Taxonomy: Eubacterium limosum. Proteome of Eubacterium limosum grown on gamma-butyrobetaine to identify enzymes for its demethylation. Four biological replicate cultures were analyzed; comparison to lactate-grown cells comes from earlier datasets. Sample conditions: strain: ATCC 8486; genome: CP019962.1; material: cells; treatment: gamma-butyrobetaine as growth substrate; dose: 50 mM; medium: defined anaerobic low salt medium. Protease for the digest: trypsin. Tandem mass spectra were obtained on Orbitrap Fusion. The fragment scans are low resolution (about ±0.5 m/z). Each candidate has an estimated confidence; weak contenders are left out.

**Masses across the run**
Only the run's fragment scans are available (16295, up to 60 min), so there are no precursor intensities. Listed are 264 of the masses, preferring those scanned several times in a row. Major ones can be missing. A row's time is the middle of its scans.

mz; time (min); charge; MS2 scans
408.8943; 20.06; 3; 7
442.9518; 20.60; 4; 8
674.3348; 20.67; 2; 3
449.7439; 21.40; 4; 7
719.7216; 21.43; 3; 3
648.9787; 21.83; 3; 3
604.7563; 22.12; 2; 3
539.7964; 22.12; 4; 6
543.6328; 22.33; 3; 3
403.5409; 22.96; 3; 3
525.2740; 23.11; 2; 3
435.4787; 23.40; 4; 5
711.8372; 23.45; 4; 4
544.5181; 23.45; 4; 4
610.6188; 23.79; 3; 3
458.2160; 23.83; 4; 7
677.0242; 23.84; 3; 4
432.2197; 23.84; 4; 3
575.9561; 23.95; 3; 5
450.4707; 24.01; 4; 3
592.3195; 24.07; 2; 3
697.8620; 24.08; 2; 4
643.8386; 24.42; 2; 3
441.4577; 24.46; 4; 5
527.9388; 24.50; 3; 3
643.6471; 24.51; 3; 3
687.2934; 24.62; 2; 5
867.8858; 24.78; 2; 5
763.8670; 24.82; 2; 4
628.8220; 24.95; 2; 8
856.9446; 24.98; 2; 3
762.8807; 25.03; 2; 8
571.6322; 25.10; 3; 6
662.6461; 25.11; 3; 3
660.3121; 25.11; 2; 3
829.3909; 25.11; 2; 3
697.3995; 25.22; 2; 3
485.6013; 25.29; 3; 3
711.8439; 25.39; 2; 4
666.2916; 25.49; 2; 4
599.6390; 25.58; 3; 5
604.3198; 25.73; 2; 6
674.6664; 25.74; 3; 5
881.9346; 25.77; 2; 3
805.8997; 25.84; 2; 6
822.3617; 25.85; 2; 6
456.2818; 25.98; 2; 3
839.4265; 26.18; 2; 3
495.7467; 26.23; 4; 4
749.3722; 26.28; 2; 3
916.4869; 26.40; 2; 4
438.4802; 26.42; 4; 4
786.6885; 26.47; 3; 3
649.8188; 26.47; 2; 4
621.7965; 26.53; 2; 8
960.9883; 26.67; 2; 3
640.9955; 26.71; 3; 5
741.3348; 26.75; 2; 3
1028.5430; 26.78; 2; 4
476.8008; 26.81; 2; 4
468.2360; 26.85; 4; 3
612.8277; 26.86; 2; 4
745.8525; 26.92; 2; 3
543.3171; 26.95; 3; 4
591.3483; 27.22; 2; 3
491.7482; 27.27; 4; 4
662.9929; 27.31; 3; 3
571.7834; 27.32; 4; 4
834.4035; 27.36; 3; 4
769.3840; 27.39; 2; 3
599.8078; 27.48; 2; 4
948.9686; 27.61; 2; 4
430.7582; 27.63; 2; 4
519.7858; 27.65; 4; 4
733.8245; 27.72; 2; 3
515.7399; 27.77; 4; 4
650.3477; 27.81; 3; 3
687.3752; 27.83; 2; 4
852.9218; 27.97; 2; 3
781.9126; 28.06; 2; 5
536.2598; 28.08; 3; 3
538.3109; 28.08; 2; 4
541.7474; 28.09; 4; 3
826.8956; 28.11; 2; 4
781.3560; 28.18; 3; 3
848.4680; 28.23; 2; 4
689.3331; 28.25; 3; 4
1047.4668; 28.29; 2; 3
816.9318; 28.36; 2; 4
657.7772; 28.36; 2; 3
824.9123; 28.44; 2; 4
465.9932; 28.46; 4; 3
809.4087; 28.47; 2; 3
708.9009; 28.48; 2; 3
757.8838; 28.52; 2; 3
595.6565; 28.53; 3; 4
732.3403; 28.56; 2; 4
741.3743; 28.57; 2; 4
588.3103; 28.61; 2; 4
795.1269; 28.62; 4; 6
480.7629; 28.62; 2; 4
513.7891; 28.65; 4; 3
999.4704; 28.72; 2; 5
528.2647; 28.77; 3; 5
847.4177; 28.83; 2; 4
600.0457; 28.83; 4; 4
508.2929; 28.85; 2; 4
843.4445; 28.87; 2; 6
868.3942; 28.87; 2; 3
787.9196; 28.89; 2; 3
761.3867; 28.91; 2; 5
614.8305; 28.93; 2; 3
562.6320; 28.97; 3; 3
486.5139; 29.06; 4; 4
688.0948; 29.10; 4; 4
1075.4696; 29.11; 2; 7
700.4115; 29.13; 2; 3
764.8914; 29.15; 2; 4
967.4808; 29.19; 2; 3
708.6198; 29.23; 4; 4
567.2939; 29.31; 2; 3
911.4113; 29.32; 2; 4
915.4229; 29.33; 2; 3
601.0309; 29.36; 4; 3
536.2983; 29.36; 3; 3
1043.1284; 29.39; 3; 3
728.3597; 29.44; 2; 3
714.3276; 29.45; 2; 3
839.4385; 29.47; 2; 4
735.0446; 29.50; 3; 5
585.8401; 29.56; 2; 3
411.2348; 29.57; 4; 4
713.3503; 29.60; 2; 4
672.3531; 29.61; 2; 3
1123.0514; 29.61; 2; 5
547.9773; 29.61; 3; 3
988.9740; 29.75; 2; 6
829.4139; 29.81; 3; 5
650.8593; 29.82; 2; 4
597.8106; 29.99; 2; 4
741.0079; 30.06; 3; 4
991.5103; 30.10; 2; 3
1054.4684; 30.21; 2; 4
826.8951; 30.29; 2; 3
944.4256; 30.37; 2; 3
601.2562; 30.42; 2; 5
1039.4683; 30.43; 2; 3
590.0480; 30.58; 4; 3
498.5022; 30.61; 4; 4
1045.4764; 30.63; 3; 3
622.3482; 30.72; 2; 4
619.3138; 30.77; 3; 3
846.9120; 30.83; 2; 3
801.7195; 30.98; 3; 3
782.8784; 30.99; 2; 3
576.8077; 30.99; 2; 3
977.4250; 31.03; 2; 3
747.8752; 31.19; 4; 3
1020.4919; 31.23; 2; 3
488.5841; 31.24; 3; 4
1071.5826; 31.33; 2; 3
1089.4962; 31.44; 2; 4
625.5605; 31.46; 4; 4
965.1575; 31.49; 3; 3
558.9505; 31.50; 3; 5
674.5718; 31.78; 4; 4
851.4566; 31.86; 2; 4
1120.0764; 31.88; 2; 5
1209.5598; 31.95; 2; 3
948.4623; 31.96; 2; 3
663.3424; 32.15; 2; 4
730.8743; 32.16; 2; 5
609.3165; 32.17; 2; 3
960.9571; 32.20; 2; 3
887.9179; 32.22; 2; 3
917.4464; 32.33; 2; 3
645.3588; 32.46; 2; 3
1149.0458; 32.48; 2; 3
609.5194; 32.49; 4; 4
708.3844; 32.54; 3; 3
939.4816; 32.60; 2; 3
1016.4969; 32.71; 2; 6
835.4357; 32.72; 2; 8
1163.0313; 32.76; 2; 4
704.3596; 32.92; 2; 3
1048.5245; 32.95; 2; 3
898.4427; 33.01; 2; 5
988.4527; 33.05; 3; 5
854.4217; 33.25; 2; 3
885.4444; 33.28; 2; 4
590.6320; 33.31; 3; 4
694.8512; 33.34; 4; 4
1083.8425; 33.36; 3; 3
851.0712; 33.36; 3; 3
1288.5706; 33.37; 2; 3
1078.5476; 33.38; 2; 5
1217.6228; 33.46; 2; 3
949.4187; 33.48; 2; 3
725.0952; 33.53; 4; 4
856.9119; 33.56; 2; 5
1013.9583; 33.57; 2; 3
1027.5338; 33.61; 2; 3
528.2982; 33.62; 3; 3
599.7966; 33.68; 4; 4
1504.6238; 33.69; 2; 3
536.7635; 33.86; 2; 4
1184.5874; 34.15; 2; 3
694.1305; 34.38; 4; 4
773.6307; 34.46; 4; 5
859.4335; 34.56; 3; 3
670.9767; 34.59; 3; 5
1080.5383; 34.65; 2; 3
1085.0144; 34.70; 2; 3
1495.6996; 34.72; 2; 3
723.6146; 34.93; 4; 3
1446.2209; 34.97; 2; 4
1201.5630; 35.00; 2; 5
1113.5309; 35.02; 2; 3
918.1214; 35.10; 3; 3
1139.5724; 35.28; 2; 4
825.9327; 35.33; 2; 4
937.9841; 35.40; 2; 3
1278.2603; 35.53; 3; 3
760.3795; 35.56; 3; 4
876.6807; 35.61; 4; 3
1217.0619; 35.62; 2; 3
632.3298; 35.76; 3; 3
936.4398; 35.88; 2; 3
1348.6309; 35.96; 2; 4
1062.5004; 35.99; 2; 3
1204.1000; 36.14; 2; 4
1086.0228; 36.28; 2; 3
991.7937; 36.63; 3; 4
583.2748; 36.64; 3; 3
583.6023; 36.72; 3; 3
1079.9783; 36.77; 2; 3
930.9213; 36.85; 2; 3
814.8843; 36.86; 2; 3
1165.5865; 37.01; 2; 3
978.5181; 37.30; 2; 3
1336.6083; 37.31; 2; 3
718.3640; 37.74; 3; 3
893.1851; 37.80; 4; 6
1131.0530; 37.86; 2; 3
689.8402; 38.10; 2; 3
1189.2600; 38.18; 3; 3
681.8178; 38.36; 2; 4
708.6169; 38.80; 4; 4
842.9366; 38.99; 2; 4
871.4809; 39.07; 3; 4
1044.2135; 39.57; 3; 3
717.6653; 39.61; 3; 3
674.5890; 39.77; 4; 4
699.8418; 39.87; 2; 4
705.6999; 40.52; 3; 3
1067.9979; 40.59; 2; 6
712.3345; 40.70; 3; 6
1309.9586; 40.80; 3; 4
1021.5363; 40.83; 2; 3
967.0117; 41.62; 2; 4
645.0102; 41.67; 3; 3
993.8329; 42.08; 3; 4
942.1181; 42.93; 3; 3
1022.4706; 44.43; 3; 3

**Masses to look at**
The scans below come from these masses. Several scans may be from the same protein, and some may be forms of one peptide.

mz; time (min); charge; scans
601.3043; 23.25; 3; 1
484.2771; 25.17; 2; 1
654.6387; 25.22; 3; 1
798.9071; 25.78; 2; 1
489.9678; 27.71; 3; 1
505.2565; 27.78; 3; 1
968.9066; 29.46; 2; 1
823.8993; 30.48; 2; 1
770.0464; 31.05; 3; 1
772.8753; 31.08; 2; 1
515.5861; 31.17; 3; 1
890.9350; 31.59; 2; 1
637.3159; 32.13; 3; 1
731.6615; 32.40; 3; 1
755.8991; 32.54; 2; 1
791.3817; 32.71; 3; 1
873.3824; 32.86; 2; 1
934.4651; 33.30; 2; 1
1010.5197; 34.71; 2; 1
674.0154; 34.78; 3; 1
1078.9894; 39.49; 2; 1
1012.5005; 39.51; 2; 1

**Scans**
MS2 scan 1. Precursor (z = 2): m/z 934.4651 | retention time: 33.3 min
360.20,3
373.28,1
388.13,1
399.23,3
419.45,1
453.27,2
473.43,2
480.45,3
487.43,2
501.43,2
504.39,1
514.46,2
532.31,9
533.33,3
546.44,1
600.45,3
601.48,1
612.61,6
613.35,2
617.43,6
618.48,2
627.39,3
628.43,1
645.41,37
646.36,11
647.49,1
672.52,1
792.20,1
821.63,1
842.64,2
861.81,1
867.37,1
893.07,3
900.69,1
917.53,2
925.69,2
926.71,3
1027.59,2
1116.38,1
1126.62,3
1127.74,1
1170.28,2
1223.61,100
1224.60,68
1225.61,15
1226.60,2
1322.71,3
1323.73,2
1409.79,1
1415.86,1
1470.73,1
Peptide: ILGDFVPPYNAEVYDR (fairly high, 90%)
Marked peaks: 453.27 -> y3, 1126.62 -> y9, 1223.61 -> y10, 612.61 -> y10(2+), 1322.71 -> y11, 399.23 -> b4, 645.41 -> b6, 627.39 -> b6-H2O, 617.43 -> a6, 925.69 -> p-H2O(2+), 628.43 -> b6-H2O+i, 646.36 -> b6+i, 1127.74 -> y9+i, 1224.60 -> y10+i, 1323.73 -> y11+i

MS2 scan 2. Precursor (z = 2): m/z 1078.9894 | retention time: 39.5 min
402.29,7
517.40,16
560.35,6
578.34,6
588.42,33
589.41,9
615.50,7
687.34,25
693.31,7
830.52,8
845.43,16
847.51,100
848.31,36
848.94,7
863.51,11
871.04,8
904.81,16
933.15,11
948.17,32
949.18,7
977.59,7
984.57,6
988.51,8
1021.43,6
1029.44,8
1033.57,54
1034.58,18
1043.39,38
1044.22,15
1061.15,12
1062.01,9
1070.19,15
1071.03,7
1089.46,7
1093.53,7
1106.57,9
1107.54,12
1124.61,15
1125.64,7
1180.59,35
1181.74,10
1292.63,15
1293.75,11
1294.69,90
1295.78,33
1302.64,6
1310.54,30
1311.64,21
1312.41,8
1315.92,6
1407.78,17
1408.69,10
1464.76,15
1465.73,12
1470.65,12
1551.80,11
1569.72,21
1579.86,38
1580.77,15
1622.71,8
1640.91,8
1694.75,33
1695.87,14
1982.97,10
Peptide: DFSIDN[+0.9840]GINFWC[+57.0215]VADNIR (high, 99%)
Marked peaks: 402.29 -> y3, 517.40 -> y4, 588.42 -> y5, 687.34 -> y6, 847.51 -> y7, 1033.57 -> y8, 1180.59 -> y9, 1294.69 -> y10, 1407.78 -> y11, 1464.76 -> y12, 1579.86 -> y13, 1694.75 -> y14, 904.81 -> y15(2+), 948.17 -> y16(2+), 1021.43 -> y17(2+), 578.34 -> b5, 693.31 -> b6, 863.51 -> b8, 977.59 -> b9, 1124.61 -> b10, 1310.54 -> b11, 1470.65 -> b12, 1569.72 -> b13, 1640.91 -> b14, 1982.97 -> b17, 830.52 -> y7-NH3, 560.35 -> b5-H2O, 845.43 -> b8-H2O, 1106.57 -> b10-H2O, 1107.54 -> b10-NH3, 1292.63 -> b11-H2O, 1551.80 -> b13-H2O, 1622.71 -> b14-H2O, 1070.19 -> p-H2O(2+), 589.41 -> y5+i, 848.31 -> y7+i, 1034.58 -> y8+i, 1125.64 -> b10+i, 1181.74 -> y9+i, 1293.75 -> b11-H2O+i, 1295.78 -> y10+i, 1311.64 -> b11+i, 1408.69 -> y11+i, 1465.73 -> y12+i, 1580.77 -> y13+i, 1695.87 -> y14+i

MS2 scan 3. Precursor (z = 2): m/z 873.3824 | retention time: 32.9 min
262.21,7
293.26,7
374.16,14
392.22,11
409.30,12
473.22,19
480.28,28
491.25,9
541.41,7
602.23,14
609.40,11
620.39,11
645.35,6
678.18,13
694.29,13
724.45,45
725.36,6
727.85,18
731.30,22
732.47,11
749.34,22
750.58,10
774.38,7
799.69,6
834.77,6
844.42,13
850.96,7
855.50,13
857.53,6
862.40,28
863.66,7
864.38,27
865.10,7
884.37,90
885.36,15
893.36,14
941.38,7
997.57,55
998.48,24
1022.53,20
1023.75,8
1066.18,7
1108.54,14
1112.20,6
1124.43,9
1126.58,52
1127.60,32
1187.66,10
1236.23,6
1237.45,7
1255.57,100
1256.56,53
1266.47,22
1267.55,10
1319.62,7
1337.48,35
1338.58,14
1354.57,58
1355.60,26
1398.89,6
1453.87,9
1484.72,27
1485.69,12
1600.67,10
Peptide: EYVVEELC[+57.0215]DEAFDK (high, 99%)
Marked peaks: 262.21 -> y2, 409.30 -> y3, 480.28 -> y4, 609.40 -> y5, 724.45 -> y6, 884.37 -> y7, 997.57 -> y8, 1126.58 -> y9, 1255.57 -> y10, 1354.57 -> y11, 678.18 -> y11(2+), 1453.87 -> y12, 293.26 -> b2, 392.22 -> b3, 491.25 -> b4, 620.39 -> b5, 749.34 -> b6, 862.40 -> b7, 1022.53 -> b8, 1266.47 -> b10, 1337.48 -> b11, 1484.72 -> b12, 1108.54 -> y9-H2O, 1237.45 -> y10-H2O, 374.16 -> b3-H2O, 473.22 -> b4-H2O, 602.23 -> b5-H2O, 731.30 -> b6-H2O, 844.42 -> b7-H2O, 1319.62 -> b11-H2O, 864.38 -> p-H2O(2+), 725.36 -> y6+i, 732.47 -> b6-H2O+i, 885.36 -> y7+i, 998.48 -> y8+i, 1127.60 -> y9+i, 1256.56 -> y10+i, 1267.55 -> b10+i, 1338.58 -> b11+i, 1355.60 -> y11+i, 1485.69 -> b12+i

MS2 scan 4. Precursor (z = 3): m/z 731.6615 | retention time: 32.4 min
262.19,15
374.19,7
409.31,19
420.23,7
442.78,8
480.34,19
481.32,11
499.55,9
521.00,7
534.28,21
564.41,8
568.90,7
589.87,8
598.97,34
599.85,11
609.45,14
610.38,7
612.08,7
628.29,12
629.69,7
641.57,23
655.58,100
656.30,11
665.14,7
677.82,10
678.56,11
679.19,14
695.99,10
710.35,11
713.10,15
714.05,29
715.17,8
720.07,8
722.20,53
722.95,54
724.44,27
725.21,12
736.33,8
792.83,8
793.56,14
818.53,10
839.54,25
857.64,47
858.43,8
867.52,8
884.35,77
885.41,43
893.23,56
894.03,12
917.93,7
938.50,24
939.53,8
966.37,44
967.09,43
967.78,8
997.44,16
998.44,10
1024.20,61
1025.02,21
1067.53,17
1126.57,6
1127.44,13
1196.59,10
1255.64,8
Against scan 3, this peptide measures about 447.21 Da heavier. The peaks in common include that scan's y4, y5, y6, y7, y8, y9, y10 and y11(2+). Shifted by that mass: scan 3's b3 to 839.54 (b7 here), b4 to 938.50 (b8 here), b5 to 1067.53 (b9 here), b6 to 1196.59 (b10 here).
Peptide: FGDKEYVVEELC[+57.0215]DEAFDK (high, 99%)
Marked peaks: 262.19 -> y2, 409.31 -> y3, 480.34 -> y4, 609.45 -> y5, 724.44 -> y6, 884.35 -> y7, 442.78 -> y7(2+), 997.44 -> y8, 499.55 -> y8(2+), 1126.57 -> y9, 1255.64 -> y10, 628.29 -> y10(2+), 677.82 -> y11(2+), 839.54 -> b7, 938.50 -> b8, 1067.53 -> b9, 534.28 -> b9(2+), 1196.59 -> b10, 598.97 -> b10(2+), 655.58 -> b11(2+), 792.83 -> b13(2+), 857.64 -> b14(2+), 893.23 -> b15(2+), 966.37 -> b16(2+), 1024.20 -> b17(2+), 867.52 -> y7-NH3, 589.87 -> b10-H2O(2+), 610.38 -> y5+i, 885.41 -> y7+i, 939.53 -> b8+i, 998.44 -> y8+i

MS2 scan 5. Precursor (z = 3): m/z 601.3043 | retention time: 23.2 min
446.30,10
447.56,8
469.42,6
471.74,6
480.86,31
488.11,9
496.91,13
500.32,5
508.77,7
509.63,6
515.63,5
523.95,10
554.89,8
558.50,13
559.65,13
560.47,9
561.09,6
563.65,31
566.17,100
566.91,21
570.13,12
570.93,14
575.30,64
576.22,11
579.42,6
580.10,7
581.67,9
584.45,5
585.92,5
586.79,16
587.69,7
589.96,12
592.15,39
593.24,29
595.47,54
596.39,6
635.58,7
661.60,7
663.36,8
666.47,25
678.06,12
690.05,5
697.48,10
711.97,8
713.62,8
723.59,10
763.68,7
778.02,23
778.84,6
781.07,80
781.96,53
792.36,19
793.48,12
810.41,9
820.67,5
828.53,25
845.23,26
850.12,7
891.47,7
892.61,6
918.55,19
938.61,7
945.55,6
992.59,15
Peptide: IKDNPEITVEDHYTK (high, 99%)
Marked peaks: 663.36 -> y5, 792.36 -> y6, 891.47 -> y7, 446.30 -> y7(2+), 666.47 -> y11(2+), 723.59 -> y12(2+), 781.07 -> y13(2+), 845.23 -> y14(2+), 563.65 -> y14(3+), 697.48 -> b6, 810.41 -> b7, 778.02 -> b13(2+), 828.53 -> b14(2+), 496.91 -> y8(2+) or b9-H2O(2+), 992.59 -> y8 or b9-H2O, 595.47 -> p-H2O(3+), 793.48 -> y6+i

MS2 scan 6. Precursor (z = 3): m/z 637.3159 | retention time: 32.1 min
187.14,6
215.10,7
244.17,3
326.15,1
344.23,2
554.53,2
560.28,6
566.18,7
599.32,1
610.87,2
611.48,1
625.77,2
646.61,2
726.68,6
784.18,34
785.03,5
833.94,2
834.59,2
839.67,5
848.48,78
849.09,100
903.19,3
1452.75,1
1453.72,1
Peptide: DVEDC[+57.0215]AIVLSAIAGHDPK (fairly high, 90%)
Marked peaks: 244.17 -> y2, 646.61 -> y13(2+), 726.68 -> y14(2+), 784.18 -> y15(2+), 848.48 -> y16(2+), 566.18 -> y16(3+), 215.10 -> b2, 344.23 -> b3, 839.67 -> y16-H2O(2+), 187.14 -> a2

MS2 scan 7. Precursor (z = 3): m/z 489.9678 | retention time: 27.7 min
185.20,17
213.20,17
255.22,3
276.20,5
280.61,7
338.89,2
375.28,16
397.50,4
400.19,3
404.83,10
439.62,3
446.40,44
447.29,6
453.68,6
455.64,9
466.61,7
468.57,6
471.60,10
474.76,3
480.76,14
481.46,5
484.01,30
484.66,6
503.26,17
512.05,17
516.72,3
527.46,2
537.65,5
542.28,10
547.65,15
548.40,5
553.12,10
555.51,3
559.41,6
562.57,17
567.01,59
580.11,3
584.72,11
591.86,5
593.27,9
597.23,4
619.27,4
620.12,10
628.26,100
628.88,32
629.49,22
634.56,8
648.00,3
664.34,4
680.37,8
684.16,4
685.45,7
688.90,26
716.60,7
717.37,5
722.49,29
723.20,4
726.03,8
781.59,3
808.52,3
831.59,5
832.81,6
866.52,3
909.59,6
Peptide: VLALKPDATLAVTR (high, 99%)
Marked peaks: 276.20 -> y2, 375.28 -> y3, 446.40 -> y4, 559.41 -> y5, 593.27 -> y11(2+), 628.26 -> y12(2+), 213.20 -> b2, 397.50 -> b4, 808.52 -> b8, 404.83 -> b8(2+), 909.59 -> b9, 455.64 -> b9(2+), 512.05 -> b10(2+), 547.65 -> b11(2+), 542.28 -> y5-NH3, 185.20 -> a2, 484.01 -> p-H2O(3+), 447.29 -> y4+i

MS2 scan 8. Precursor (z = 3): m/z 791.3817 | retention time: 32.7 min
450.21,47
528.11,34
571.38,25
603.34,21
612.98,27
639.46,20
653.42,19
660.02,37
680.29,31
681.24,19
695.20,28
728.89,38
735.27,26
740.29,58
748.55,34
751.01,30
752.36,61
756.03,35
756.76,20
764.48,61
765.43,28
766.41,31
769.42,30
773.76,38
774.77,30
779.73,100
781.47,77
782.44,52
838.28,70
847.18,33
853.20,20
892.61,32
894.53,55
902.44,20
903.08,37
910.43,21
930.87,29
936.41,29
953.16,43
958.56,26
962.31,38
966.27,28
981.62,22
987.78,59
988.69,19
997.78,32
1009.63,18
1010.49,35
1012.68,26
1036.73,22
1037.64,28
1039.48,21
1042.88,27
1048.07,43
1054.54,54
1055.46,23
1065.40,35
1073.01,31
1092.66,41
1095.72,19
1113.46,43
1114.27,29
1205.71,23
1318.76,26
Peptide: IDAVEDKVDGYLC[+57.0215]LTTETAMK (high, 99%)
Marked peaks: 450.21 -> y4, 680.29 -> y6, 781.47 -> y7, 894.53 -> y8, 1054.54 -> y9, 987.78 -> y17(2+), 1073.01 -> y19(2+), 1205.71 -> b11, 603.34 -> b11(2+), 1318.76 -> b12, 660.02 -> b12(2+), 740.29 -> b13(2+), 847.18 -> b15(2+), 962.31 -> b17(2+), 1012.68 -> b18(2+), 1048.07 -> b19(2+), 1113.46 -> b20(2+), 528.11 -> b5 or y9(2+), 1055.46 -> y9+i

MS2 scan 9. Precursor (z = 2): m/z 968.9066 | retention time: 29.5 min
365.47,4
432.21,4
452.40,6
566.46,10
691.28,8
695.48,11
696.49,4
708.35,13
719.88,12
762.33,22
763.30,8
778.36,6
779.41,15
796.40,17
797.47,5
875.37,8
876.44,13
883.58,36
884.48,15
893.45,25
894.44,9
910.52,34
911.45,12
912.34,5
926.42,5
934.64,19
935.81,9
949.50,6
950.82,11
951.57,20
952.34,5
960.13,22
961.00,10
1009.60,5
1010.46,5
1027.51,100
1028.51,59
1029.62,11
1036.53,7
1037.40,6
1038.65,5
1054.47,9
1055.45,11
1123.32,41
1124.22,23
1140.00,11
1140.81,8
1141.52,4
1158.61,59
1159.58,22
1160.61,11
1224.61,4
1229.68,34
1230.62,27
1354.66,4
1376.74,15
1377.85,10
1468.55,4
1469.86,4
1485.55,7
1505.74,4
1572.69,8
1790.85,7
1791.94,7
Peptide: ANMDEFAMGSSTENSAFK (high, 99%)
Marked peaks: 365.47 -> y3, 452.40 -> y4, 566.46 -> y5, 695.48 -> y6, 796.40 -> y7, 883.58 -> y8, 1027.51 -> y10, 1158.61 -> y11, 1229.68 -> y12, 1376.74 -> y13, 1505.74 -> y14, 876.44 -> y16(2+), 432.21 -> b4, 708.35 -> b6, 779.41 -> b7, 910.52 -> b8, 1054.47 -> b10, 1141.52 -> b11, 1485.55 -> b14, 1572.69 -> b15, 1790.85 -> b17, 1009.60 -> y10-H2O, 691.28 -> b6-NH3, 762.33 -> b7-NH3, 893.45 -> b8-NH3, 949.50 -> b9-H2O, 1036.53 -> b10-H2O, 1224.61 -> b12-H2O, 1354.66 -> b13-NH3, 1468.55 -> b14-NH3, 960.13 -> p-H2O(2+), 696.49 -> y6+i, 763.30 -> b7-NH3+i, 797.47 -> y7+i, 884.48 -> y8+i, 894.44 -> b8-NH3+i, 911.45 -> b8+i, 1028.51 -> y10+i, 1159.58 -> y11+i, 1230.62 -> y12+i, 1377.85 -> y13+i, 1791.94 -> b17+i

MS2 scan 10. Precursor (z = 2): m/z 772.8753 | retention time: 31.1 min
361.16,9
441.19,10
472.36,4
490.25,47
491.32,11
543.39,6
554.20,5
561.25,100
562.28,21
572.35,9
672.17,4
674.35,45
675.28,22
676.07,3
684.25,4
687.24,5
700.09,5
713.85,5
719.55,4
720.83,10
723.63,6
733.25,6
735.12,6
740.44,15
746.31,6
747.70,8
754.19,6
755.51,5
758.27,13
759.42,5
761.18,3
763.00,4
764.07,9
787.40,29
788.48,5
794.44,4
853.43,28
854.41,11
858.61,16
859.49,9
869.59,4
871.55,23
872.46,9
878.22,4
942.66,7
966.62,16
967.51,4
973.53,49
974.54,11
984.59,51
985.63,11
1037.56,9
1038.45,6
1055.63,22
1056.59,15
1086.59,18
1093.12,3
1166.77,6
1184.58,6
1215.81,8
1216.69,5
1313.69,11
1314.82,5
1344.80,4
Peptide: EAEELDALIAEEGR (high, 99%)
Marked peaks: 361.16 -> y3, 490.25 -> y4, 561.25 -> y5, 674.35 -> y6, 787.40 -> y7, 858.61 -> y8, 973.53 -> y9, 1086.59 -> y10, 1215.81 -> y11, 1344.80 -> y12, 572.35 -> b5, 687.24 -> b6, 758.27 -> b7, 871.55 -> b8, 984.59 -> b9, 1055.63 -> b10, 1184.58 -> b11, 1313.69 -> b12, 472.36 -> y4-H2O, 543.39 -> y5-H2O, 441.19 -> b4-H2O, 554.20 -> b5-H2O, 740.44 -> b7-H2O, 853.43 -> b8-H2O, 966.62 -> b9-H2O, 1037.56 -> b10-H2O, 1166.77 -> b11-H2O, 764.07 -> p-H2O(2+), 491.32 -> y4+i, 562.28 -> y5+i, 675.28 -> y6+i, 759.42 -> b7+i, 788.48 -> y7+i, 854.41 -> b8-H2O+i, 859.49 -> y8+i, 872.46 -> b8+i, 967.51 -> b9-H2O+i, 974.54 -> y9+i, 985.63 -> b9+i, 1038.45 -> b10-H2O+i, 1056.59 -> b10+i, 1216.69 -> y11+i, 1314.82 -> b12+i

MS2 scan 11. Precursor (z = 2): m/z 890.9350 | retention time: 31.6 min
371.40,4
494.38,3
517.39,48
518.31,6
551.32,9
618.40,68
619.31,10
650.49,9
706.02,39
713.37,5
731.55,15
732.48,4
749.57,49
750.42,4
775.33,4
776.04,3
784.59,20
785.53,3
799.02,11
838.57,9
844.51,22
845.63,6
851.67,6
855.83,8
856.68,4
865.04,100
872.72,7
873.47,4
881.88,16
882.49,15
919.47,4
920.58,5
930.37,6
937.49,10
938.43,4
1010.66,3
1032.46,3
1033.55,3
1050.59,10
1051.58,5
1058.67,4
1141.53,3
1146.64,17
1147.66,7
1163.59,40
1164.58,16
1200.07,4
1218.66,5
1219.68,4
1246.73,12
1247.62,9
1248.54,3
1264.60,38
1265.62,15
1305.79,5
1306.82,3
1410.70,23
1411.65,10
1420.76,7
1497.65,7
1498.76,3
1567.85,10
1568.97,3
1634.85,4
Peptide: NVFDSC[+57.0215]DVLLTPTTAK (fairly high, 90%)
Marked peaks: 517.39 -> y5, 618.40 -> y6, 731.55 -> y7, 844.51 -> y8, 1058.67 -> y10, 1218.66 -> y11, 1305.79 -> y12, 1420.76 -> y13, 1567.85 -> y14, 784.59 -> y14(2+), 838.57 -> b7, 937.49 -> b8, 1050.59 -> b9, 1163.59 -> b10, 1264.60 -> b11, 1634.85 -> b15, 919.47 -> b8-H2O, 1032.46 -> b9-H2O, 1146.64 -> b10-NH3, 1246.73 -> b11-H2O, 881.88 -> p-H2O(2+), 518.31 -> y5+i, 619.31 -> y6+i, 732.48 -> y7+i, 845.63 -> y8+i, 938.43 -> b8+i, 1051.58 -> b9+i, 1147.66 -> b10-NH3+i, 1164.58 -> b10+i, 1219.68 -> y11+i, 1265.62 -> b11+i, 1306.82 -> y12+i, 1568.97 -> y14+i

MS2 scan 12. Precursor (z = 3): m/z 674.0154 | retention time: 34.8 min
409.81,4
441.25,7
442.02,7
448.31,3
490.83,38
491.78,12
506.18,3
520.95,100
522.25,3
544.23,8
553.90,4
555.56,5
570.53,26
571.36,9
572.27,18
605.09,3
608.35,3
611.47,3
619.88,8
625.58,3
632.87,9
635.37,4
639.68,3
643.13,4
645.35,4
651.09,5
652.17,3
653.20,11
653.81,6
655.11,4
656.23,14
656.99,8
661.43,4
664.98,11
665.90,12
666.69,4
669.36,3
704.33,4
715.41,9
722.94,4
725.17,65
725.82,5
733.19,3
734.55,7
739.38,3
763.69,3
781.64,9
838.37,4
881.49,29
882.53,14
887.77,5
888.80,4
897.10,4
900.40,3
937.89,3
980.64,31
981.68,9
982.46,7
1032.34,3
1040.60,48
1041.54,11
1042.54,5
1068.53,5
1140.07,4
Peptide: MDPEVPLVVPEVNPEDLK (fairly high, 90%)
Marked peaks: 715.41 -> y6, 1040.60 -> y9, 520.95 -> y9(2+), 570.53 -> y10(2+), 619.88 -> y11(2+), 725.17 -> y13(2+), 572.27 -> b5, 669.36 -> b6, 881.49 -> b8, 980.64 -> b9, 490.83 -> b9(2+), 653.20 -> b12(2+), 544.23 -> a5, 882.53 -> b8+i, 981.68 -> b9+i, 1041.54 -> y9+i

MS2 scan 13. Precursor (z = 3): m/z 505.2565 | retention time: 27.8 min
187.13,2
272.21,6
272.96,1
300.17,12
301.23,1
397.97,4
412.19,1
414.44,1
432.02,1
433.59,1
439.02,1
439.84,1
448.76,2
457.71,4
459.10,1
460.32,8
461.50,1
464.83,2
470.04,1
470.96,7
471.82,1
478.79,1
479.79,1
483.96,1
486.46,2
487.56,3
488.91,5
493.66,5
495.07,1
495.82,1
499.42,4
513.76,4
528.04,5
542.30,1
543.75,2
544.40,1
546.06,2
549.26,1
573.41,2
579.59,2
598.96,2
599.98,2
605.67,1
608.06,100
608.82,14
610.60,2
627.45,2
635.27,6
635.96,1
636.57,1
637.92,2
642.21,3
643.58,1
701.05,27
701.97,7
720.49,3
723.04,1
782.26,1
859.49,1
Peptide: IWGANHDFISTPR (high, 99%)
Marked peaks: 460.32 -> y4, 573.41 -> y5, 720.49 -> y6, 608.06 -> y11(2+), 701.05 -> y12(2+), 300.17 -> b2, 397.97 -> b7(2+), 528.04 -> b9(2+), 598.96 -> y11-H2O(2+), 461.50 -> y4+i

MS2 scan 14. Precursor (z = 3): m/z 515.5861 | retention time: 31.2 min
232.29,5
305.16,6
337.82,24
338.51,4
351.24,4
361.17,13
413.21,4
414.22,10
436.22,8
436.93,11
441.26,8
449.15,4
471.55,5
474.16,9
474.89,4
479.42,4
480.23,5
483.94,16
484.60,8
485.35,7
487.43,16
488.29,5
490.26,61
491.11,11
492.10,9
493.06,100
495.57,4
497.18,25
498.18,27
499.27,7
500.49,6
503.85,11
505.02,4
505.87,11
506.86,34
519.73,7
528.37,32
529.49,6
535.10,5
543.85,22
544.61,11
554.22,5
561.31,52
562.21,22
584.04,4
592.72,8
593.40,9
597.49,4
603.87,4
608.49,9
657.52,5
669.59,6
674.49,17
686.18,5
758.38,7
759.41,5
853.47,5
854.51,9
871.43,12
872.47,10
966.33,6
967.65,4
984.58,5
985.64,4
The same neutral mass as scan 10, in a different charge state and at about the same time. The peaks in common include scan 10's b7, b8, b9, y3, y4, y5 and y6.
Peptide: EAEELDALIAEEGR (high, 99%)
Marked peaks: 232.29 -> y2, 361.17 -> y3, 490.26 -> y4, 561.31 -> y5, 674.49 -> y6, 337.82 -> y6(2+), 487.43 -> y9(2+), 543.85 -> y10(2+), 608.49 -> y11(2+), 758.38 -> b7, 871.43 -> b8, 436.22 -> b8(2+), 984.58 -> b9, 493.06 -> b9(2+), 528.37 -> b10(2+), 441.26 -> b4-H2O, 853.47 -> b8-H2O, 483.94 -> b9-H2O(2+), 491.11 -> y4+i, 562.21 -> y5+i, 985.64 -> b9+i

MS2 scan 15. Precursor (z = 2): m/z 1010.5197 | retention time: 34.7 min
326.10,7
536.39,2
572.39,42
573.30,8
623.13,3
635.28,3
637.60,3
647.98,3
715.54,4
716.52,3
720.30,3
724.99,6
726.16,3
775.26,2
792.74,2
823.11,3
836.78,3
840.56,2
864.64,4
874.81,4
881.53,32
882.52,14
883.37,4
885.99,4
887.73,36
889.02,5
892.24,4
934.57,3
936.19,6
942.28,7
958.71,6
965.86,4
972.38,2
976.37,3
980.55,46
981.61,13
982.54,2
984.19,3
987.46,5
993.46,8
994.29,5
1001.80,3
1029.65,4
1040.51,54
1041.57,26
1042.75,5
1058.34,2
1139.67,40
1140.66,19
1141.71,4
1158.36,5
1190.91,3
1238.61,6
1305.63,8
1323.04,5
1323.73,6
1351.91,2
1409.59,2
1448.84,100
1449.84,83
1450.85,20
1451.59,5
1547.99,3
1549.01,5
Same neutral mass as scan 12, in a different charge state and at about the same time. Recurring here: that scan's b5, b8, b9, y6, y9 and y13(2+).
Peptide: MDPEVPLVVPEVNPEDLK (fairly high, 90%)
Marked peaks: 715.54 -> y6, 1040.51 -> y9, 1139.67 -> y10, 1238.61 -> y11, 1351.91 -> y12, 1448.84 -> y13, 724.99 -> y13(2+), 1547.99 -> y14, 887.73 -> y16(2+), 572.39 -> b5, 881.53 -> b8, 980.55 -> b9, 1305.63 -> b12, 326.10 -> b3-H2O, 573.30 -> b5+i, 882.52 -> b8+i, 981.61 -> b9+i, 1041.57 -> y9+i, 1140.66 -> y10+i, 1449.84 -> y13+i

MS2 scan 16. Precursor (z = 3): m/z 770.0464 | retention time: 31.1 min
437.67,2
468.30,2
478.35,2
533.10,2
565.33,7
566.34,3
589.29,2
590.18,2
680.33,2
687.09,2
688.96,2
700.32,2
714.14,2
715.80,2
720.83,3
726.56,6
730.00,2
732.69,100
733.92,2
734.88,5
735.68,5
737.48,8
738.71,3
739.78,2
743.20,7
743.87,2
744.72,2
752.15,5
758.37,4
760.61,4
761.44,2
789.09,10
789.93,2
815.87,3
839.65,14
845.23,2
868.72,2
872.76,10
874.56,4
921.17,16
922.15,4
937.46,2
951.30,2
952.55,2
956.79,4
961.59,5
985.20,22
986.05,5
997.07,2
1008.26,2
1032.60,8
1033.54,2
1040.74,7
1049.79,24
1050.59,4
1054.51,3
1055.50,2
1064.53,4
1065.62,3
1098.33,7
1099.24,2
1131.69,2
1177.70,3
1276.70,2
Peptide: IPEGAYTGFQIVASHGDSPSFK (high, 99%)
Marked peaks: 565.33 -> y5, 680.33 -> y6, 737.48 -> y7, 874.56 -> y8, 961.59 -> y9, 1032.60 -> y10, 1131.69 -> y11, 687.09 -> y13(2+), 760.61 -> y14(2+), 789.09 -> y15(2+), 839.65 -> y16(2+), 921.17 -> y17(2+), 956.79 -> y18(2+), 985.20 -> y19(2+), 1049.79 -> y20(2+), 1098.33 -> y21(2+), 1064.53 -> b10, 1177.70 -> b11, 872.76 -> b17(2+), 732.69 -> y21(3+) or b7, 1033.54 -> y10+i, 1065.62 -> b10+i

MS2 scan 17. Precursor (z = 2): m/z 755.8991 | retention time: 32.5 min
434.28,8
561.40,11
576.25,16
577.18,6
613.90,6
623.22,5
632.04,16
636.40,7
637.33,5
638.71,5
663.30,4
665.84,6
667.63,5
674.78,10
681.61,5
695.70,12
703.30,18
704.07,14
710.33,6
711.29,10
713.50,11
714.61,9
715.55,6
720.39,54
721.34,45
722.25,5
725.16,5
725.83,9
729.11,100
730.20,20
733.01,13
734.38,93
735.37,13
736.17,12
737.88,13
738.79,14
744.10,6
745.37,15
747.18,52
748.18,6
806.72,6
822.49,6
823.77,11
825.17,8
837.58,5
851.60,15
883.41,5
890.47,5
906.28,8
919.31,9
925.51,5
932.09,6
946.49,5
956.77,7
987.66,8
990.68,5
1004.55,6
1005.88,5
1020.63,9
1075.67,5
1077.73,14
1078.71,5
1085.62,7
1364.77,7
Peptide: FTGQGFQAIDSIVK (fairly high, 90%)
Marked peaks: 561.40 -> y5, 745.37 -> y7, 1020.63 -> y9, 1077.73 -> y10, 632.04 -> y12(2+), 434.28 -> b4, 837.58 -> b8, 1364.77 -> b13, 747.18 -> p-H2O(2+), 1078.71 -> y10+i

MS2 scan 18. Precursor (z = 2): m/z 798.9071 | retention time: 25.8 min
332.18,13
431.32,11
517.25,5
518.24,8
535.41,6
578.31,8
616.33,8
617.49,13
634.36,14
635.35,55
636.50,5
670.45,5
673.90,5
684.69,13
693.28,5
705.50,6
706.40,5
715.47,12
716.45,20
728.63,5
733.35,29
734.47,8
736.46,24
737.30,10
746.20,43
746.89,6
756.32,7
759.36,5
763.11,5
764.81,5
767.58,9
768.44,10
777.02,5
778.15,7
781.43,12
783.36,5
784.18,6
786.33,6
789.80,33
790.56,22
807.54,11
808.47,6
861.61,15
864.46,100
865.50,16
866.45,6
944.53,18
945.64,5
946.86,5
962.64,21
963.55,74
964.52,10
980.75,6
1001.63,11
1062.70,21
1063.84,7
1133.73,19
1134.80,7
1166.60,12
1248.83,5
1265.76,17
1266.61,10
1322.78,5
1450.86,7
Peptide: SYNVAVVGATGM[+15.9949]VGQK (high, 99%)
Marked peaks: 332.18 -> y3, 431.32 -> y4, 578.31 -> y5, 635.35 -> y6, 736.46 -> y7, 807.54 -> y8, 864.46 -> y9, 963.55 -> y10, 1062.70 -> y11, 1133.73 -> y12, 673.90 -> y14(2+), 535.41 -> b5, 634.36 -> b6, 733.35 -> b7, 861.61 -> b9, 962.64 -> b10, 1166.60 -> b12, 1265.76 -> b13, 1322.78 -> b14, 1450.86 -> b15, 517.25 -> b5-H2O, 518.24 -> b5-NH3, 616.33 -> b6-H2O, 715.47 -> b7-H2O, 716.45 -> b7-NH3, 944.53 -> b10-H2O, 1001.63 -> b11-H2O, 1248.83 -> b13-NH3, 705.50 -> a7, 617.49 -> b6-NH3 or y6-H2O, 789.80 -> p-H2O(2+), 636.50 -> y6+i, 734.47 -> b7+i, 737.30 -> y7+i, 808.47 -> y8+i, 865.50 -> y9+i, 964.52 -> y10+i, 1063.84 -> y11+i, 1134.80 -> y12+i, 1266.61 -> b13+i

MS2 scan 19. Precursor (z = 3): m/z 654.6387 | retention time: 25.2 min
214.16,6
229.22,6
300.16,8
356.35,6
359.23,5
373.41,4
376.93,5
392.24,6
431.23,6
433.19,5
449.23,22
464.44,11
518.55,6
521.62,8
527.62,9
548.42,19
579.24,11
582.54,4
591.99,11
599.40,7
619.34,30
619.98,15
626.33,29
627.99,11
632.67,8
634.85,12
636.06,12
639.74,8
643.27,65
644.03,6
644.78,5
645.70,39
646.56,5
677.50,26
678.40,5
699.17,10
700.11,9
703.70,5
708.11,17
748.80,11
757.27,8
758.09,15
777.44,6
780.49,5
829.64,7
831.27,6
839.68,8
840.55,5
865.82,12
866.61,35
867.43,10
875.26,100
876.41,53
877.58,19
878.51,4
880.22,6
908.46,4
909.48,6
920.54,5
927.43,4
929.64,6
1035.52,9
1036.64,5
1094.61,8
Peptide: NVAVHC[+57.0215]VFDNEEVGSGTK (high, 99%)
Marked peaks: 392.24 -> y4, 449.23 -> y5, 548.42 -> y6, 677.50 -> y7, 920.54 -> y9, 1035.52 -> y10, 518.55 -> y10(2+), 591.99 -> y11(2+), 839.68 -> y15(2+), 875.26 -> y16(2+), 214.16 -> b2, 780.49 -> b7, 927.43 -> b8, 464.44 -> b8(2+), 579.24 -> b10(2+), 643.27 -> b11(2+), 708.11 -> b12(2+), 757.27 -> b13(2+), 829.64 -> b15(2+), 908.46 -> b17(2+), 431.23 -> y5-H2O, 909.48 -> b8-H2O, 699.17 -> b12-H2O(2+), 678.40 -> y7+i, 1036.64 -> y10+i

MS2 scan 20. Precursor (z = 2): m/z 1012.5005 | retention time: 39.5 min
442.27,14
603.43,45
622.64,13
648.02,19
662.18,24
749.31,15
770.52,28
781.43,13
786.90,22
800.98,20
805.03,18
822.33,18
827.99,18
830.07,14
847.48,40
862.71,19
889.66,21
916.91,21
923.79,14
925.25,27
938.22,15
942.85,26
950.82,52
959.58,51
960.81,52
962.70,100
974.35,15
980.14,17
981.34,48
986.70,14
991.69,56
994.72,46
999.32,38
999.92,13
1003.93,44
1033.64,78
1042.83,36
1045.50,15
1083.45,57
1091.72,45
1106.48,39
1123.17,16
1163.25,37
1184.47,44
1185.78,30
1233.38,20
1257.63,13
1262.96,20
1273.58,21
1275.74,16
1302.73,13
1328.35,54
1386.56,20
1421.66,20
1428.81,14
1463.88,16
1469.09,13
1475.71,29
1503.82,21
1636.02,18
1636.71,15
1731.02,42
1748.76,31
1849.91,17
Peptide: DIEMLFLEADDETLITR (high, 99%)
Marked peaks: 603.43 -> y5, 847.48 -> y7, 962.70 -> y8, 1033.64 -> y9, 1275.74 -> y11, 749.31 -> b6, 862.71 -> b7, 991.69 -> b8, 1421.66 -> b12, 1636.02 -> b14, 1748.76 -> b15, 1849.91 -> b16, 1257.63 -> y11-H2O, 889.66 -> y15-H2O(2+), 1003.93 -> p-H2O(2+)

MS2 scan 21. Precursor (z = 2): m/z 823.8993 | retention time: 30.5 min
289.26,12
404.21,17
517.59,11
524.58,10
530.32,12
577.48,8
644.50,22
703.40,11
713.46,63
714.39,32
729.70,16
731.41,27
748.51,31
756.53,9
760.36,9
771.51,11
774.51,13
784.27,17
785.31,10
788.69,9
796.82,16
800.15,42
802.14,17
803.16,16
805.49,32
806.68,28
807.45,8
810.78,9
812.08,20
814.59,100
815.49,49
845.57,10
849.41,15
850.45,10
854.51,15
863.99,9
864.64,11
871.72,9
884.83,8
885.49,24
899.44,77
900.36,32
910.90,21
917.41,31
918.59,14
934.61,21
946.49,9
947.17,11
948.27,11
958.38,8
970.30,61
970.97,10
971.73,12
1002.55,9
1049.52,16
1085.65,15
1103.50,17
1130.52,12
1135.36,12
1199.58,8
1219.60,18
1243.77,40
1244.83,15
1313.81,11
Peptide: GYINNWGEPVIN[+0.9840]GGR (high, 98%)
Marked peaks: 289.26 -> y3, 404.21 -> y4, 517.59 -> y5, 713.46 -> y7, 899.44 -> y9, 1085.65 -> y10, 1199.58 -> y11, 1313.81 -> y12, 748.51 -> b6, 805.49 -> b7, 934.61 -> b8, 1130.52 -> b10, 1243.77 -> b11, 731.41 -> b6-NH3, 814.59 -> p-H2O(2+), 714.39 -> y7+i, 900.36 -> y9+i, 1244.83 -> b11+i

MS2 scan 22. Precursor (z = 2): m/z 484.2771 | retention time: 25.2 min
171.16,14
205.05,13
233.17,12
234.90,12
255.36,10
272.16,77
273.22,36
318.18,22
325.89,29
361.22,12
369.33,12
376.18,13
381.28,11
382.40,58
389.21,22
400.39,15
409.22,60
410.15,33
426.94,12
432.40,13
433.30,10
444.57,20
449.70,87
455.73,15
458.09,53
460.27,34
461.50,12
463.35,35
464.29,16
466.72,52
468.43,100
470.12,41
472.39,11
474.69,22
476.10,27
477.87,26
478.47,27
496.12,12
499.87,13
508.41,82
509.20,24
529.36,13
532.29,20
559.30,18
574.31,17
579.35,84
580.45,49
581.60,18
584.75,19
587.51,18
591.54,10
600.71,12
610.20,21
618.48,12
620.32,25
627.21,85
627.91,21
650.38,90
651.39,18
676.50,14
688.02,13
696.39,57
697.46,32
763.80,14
Peptide: GFLAAVHPR (high, 99%)
Marked peaks: 272.16 -> y2, 409.22 -> y3, 508.41 -> y4, 579.35 -> y5, 650.38 -> y6, 325.89 -> y6(2+), 382.40 -> y7(2+), 455.73 -> y8(2+), 205.05 -> b2, 318.18 -> b3, 389.21 -> b4, 460.27 -> b5, 559.30 -> b6, 696.39 -> b7, 651.39 -> y6+i, 697.46 -> b7+i

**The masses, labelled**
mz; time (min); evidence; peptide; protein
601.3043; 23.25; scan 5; IKDNPEITVEDHYTK; M18 family aminopeptidase (A0ABT5UL42)
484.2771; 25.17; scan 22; GFLAAVHPR; M18 family aminopeptidase (A0ABT5UL42)
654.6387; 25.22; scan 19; NVAVHC[+57.0215]VFDNEEVGSGTK; M18 family aminopeptidase (A0ABT5UL42)
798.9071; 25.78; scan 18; SYNVAVVGATGM[+15.9949]VGQK; asd
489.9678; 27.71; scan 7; VLALKPDATLAVTR; hisZ
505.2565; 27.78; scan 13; IWGANHDFISTPR; M18 family aminopeptidase (A0ABT5UL42)
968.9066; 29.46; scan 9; ANMDEFAMGSSTENSAFK; gatA
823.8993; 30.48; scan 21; GYINNWGEPVIN[+0.9840]GGR; hisZ
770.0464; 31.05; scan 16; IPEGAYTGFQIVASHGDSPSFK; M18 family aminopeptidase (A0ABT5UL42)
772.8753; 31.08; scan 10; EAEELDALIAEEGR; gatA
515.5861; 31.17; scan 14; EAEELDALIAEEGR; gatA
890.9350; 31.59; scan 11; NVFDSC[+57.0215]DVLLTPTTAK; gatA
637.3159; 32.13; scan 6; DVEDC[+57.0215]AIVLSAIAGHDPK; gatA
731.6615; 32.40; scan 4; FGDKEYVVEELC[+57.0215]DEAFDK; asd
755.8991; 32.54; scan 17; FTGQGFQAIDSIVK; hisZ
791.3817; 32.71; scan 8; IDAVEDKVDGYLC[+57.0215]LTTETAMK; gatA
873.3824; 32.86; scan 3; EYVVEELC[+57.0215]DEAFDK; asd
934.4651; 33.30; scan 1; ILGDFVPPYNAEVYDR; gatA
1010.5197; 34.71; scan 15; MDPEVPLVVPEVNPEDLK; asd
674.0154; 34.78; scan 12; MDPEVPLVVPEVNPEDLK; asd
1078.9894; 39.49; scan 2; DFSIDN[+0.9840]GINFWC[+57.0215]VADNIR; asd
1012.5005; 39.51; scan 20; DIEMLFLEADDETLITR; rapZ

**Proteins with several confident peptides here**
- Scans 1, 6, 8, 9, 10, 11 and 14: 6 peptides of Glutamyl-tRNA(Gln) amidotransferase subunit A (gatA, A0AAC9QVC8). These scans cover residues 33-67, 95-110, 122-139, 219-236 and 391-406 of its 487 residues.
- Scans 2, 3, 4, 12, 15 and 18: 5 peptides of Aspartate-semialdehyde dehydrogenase (asd, A0AAC9QUM8). These scans cover residues 3-18, 48-65, 102-119 and 295-312 of its 332 residues.
- Scans 5, 13, 16, 19 and 22: 5 peptides of M18 family aminopeptidase (PTZ04_05035, A0ABT5UL42). These scans cover residues 66-102, 215-227 and 240-266 of its 436 residues.
- Scans 7, 17 and 21: 3 peptides of ATP phosphoribosyltransferase regulatory subunit (hisZ, A0AAC9QSG1). These scans cover residues 72-85, 280-294 and 400-413 of its 417 residues.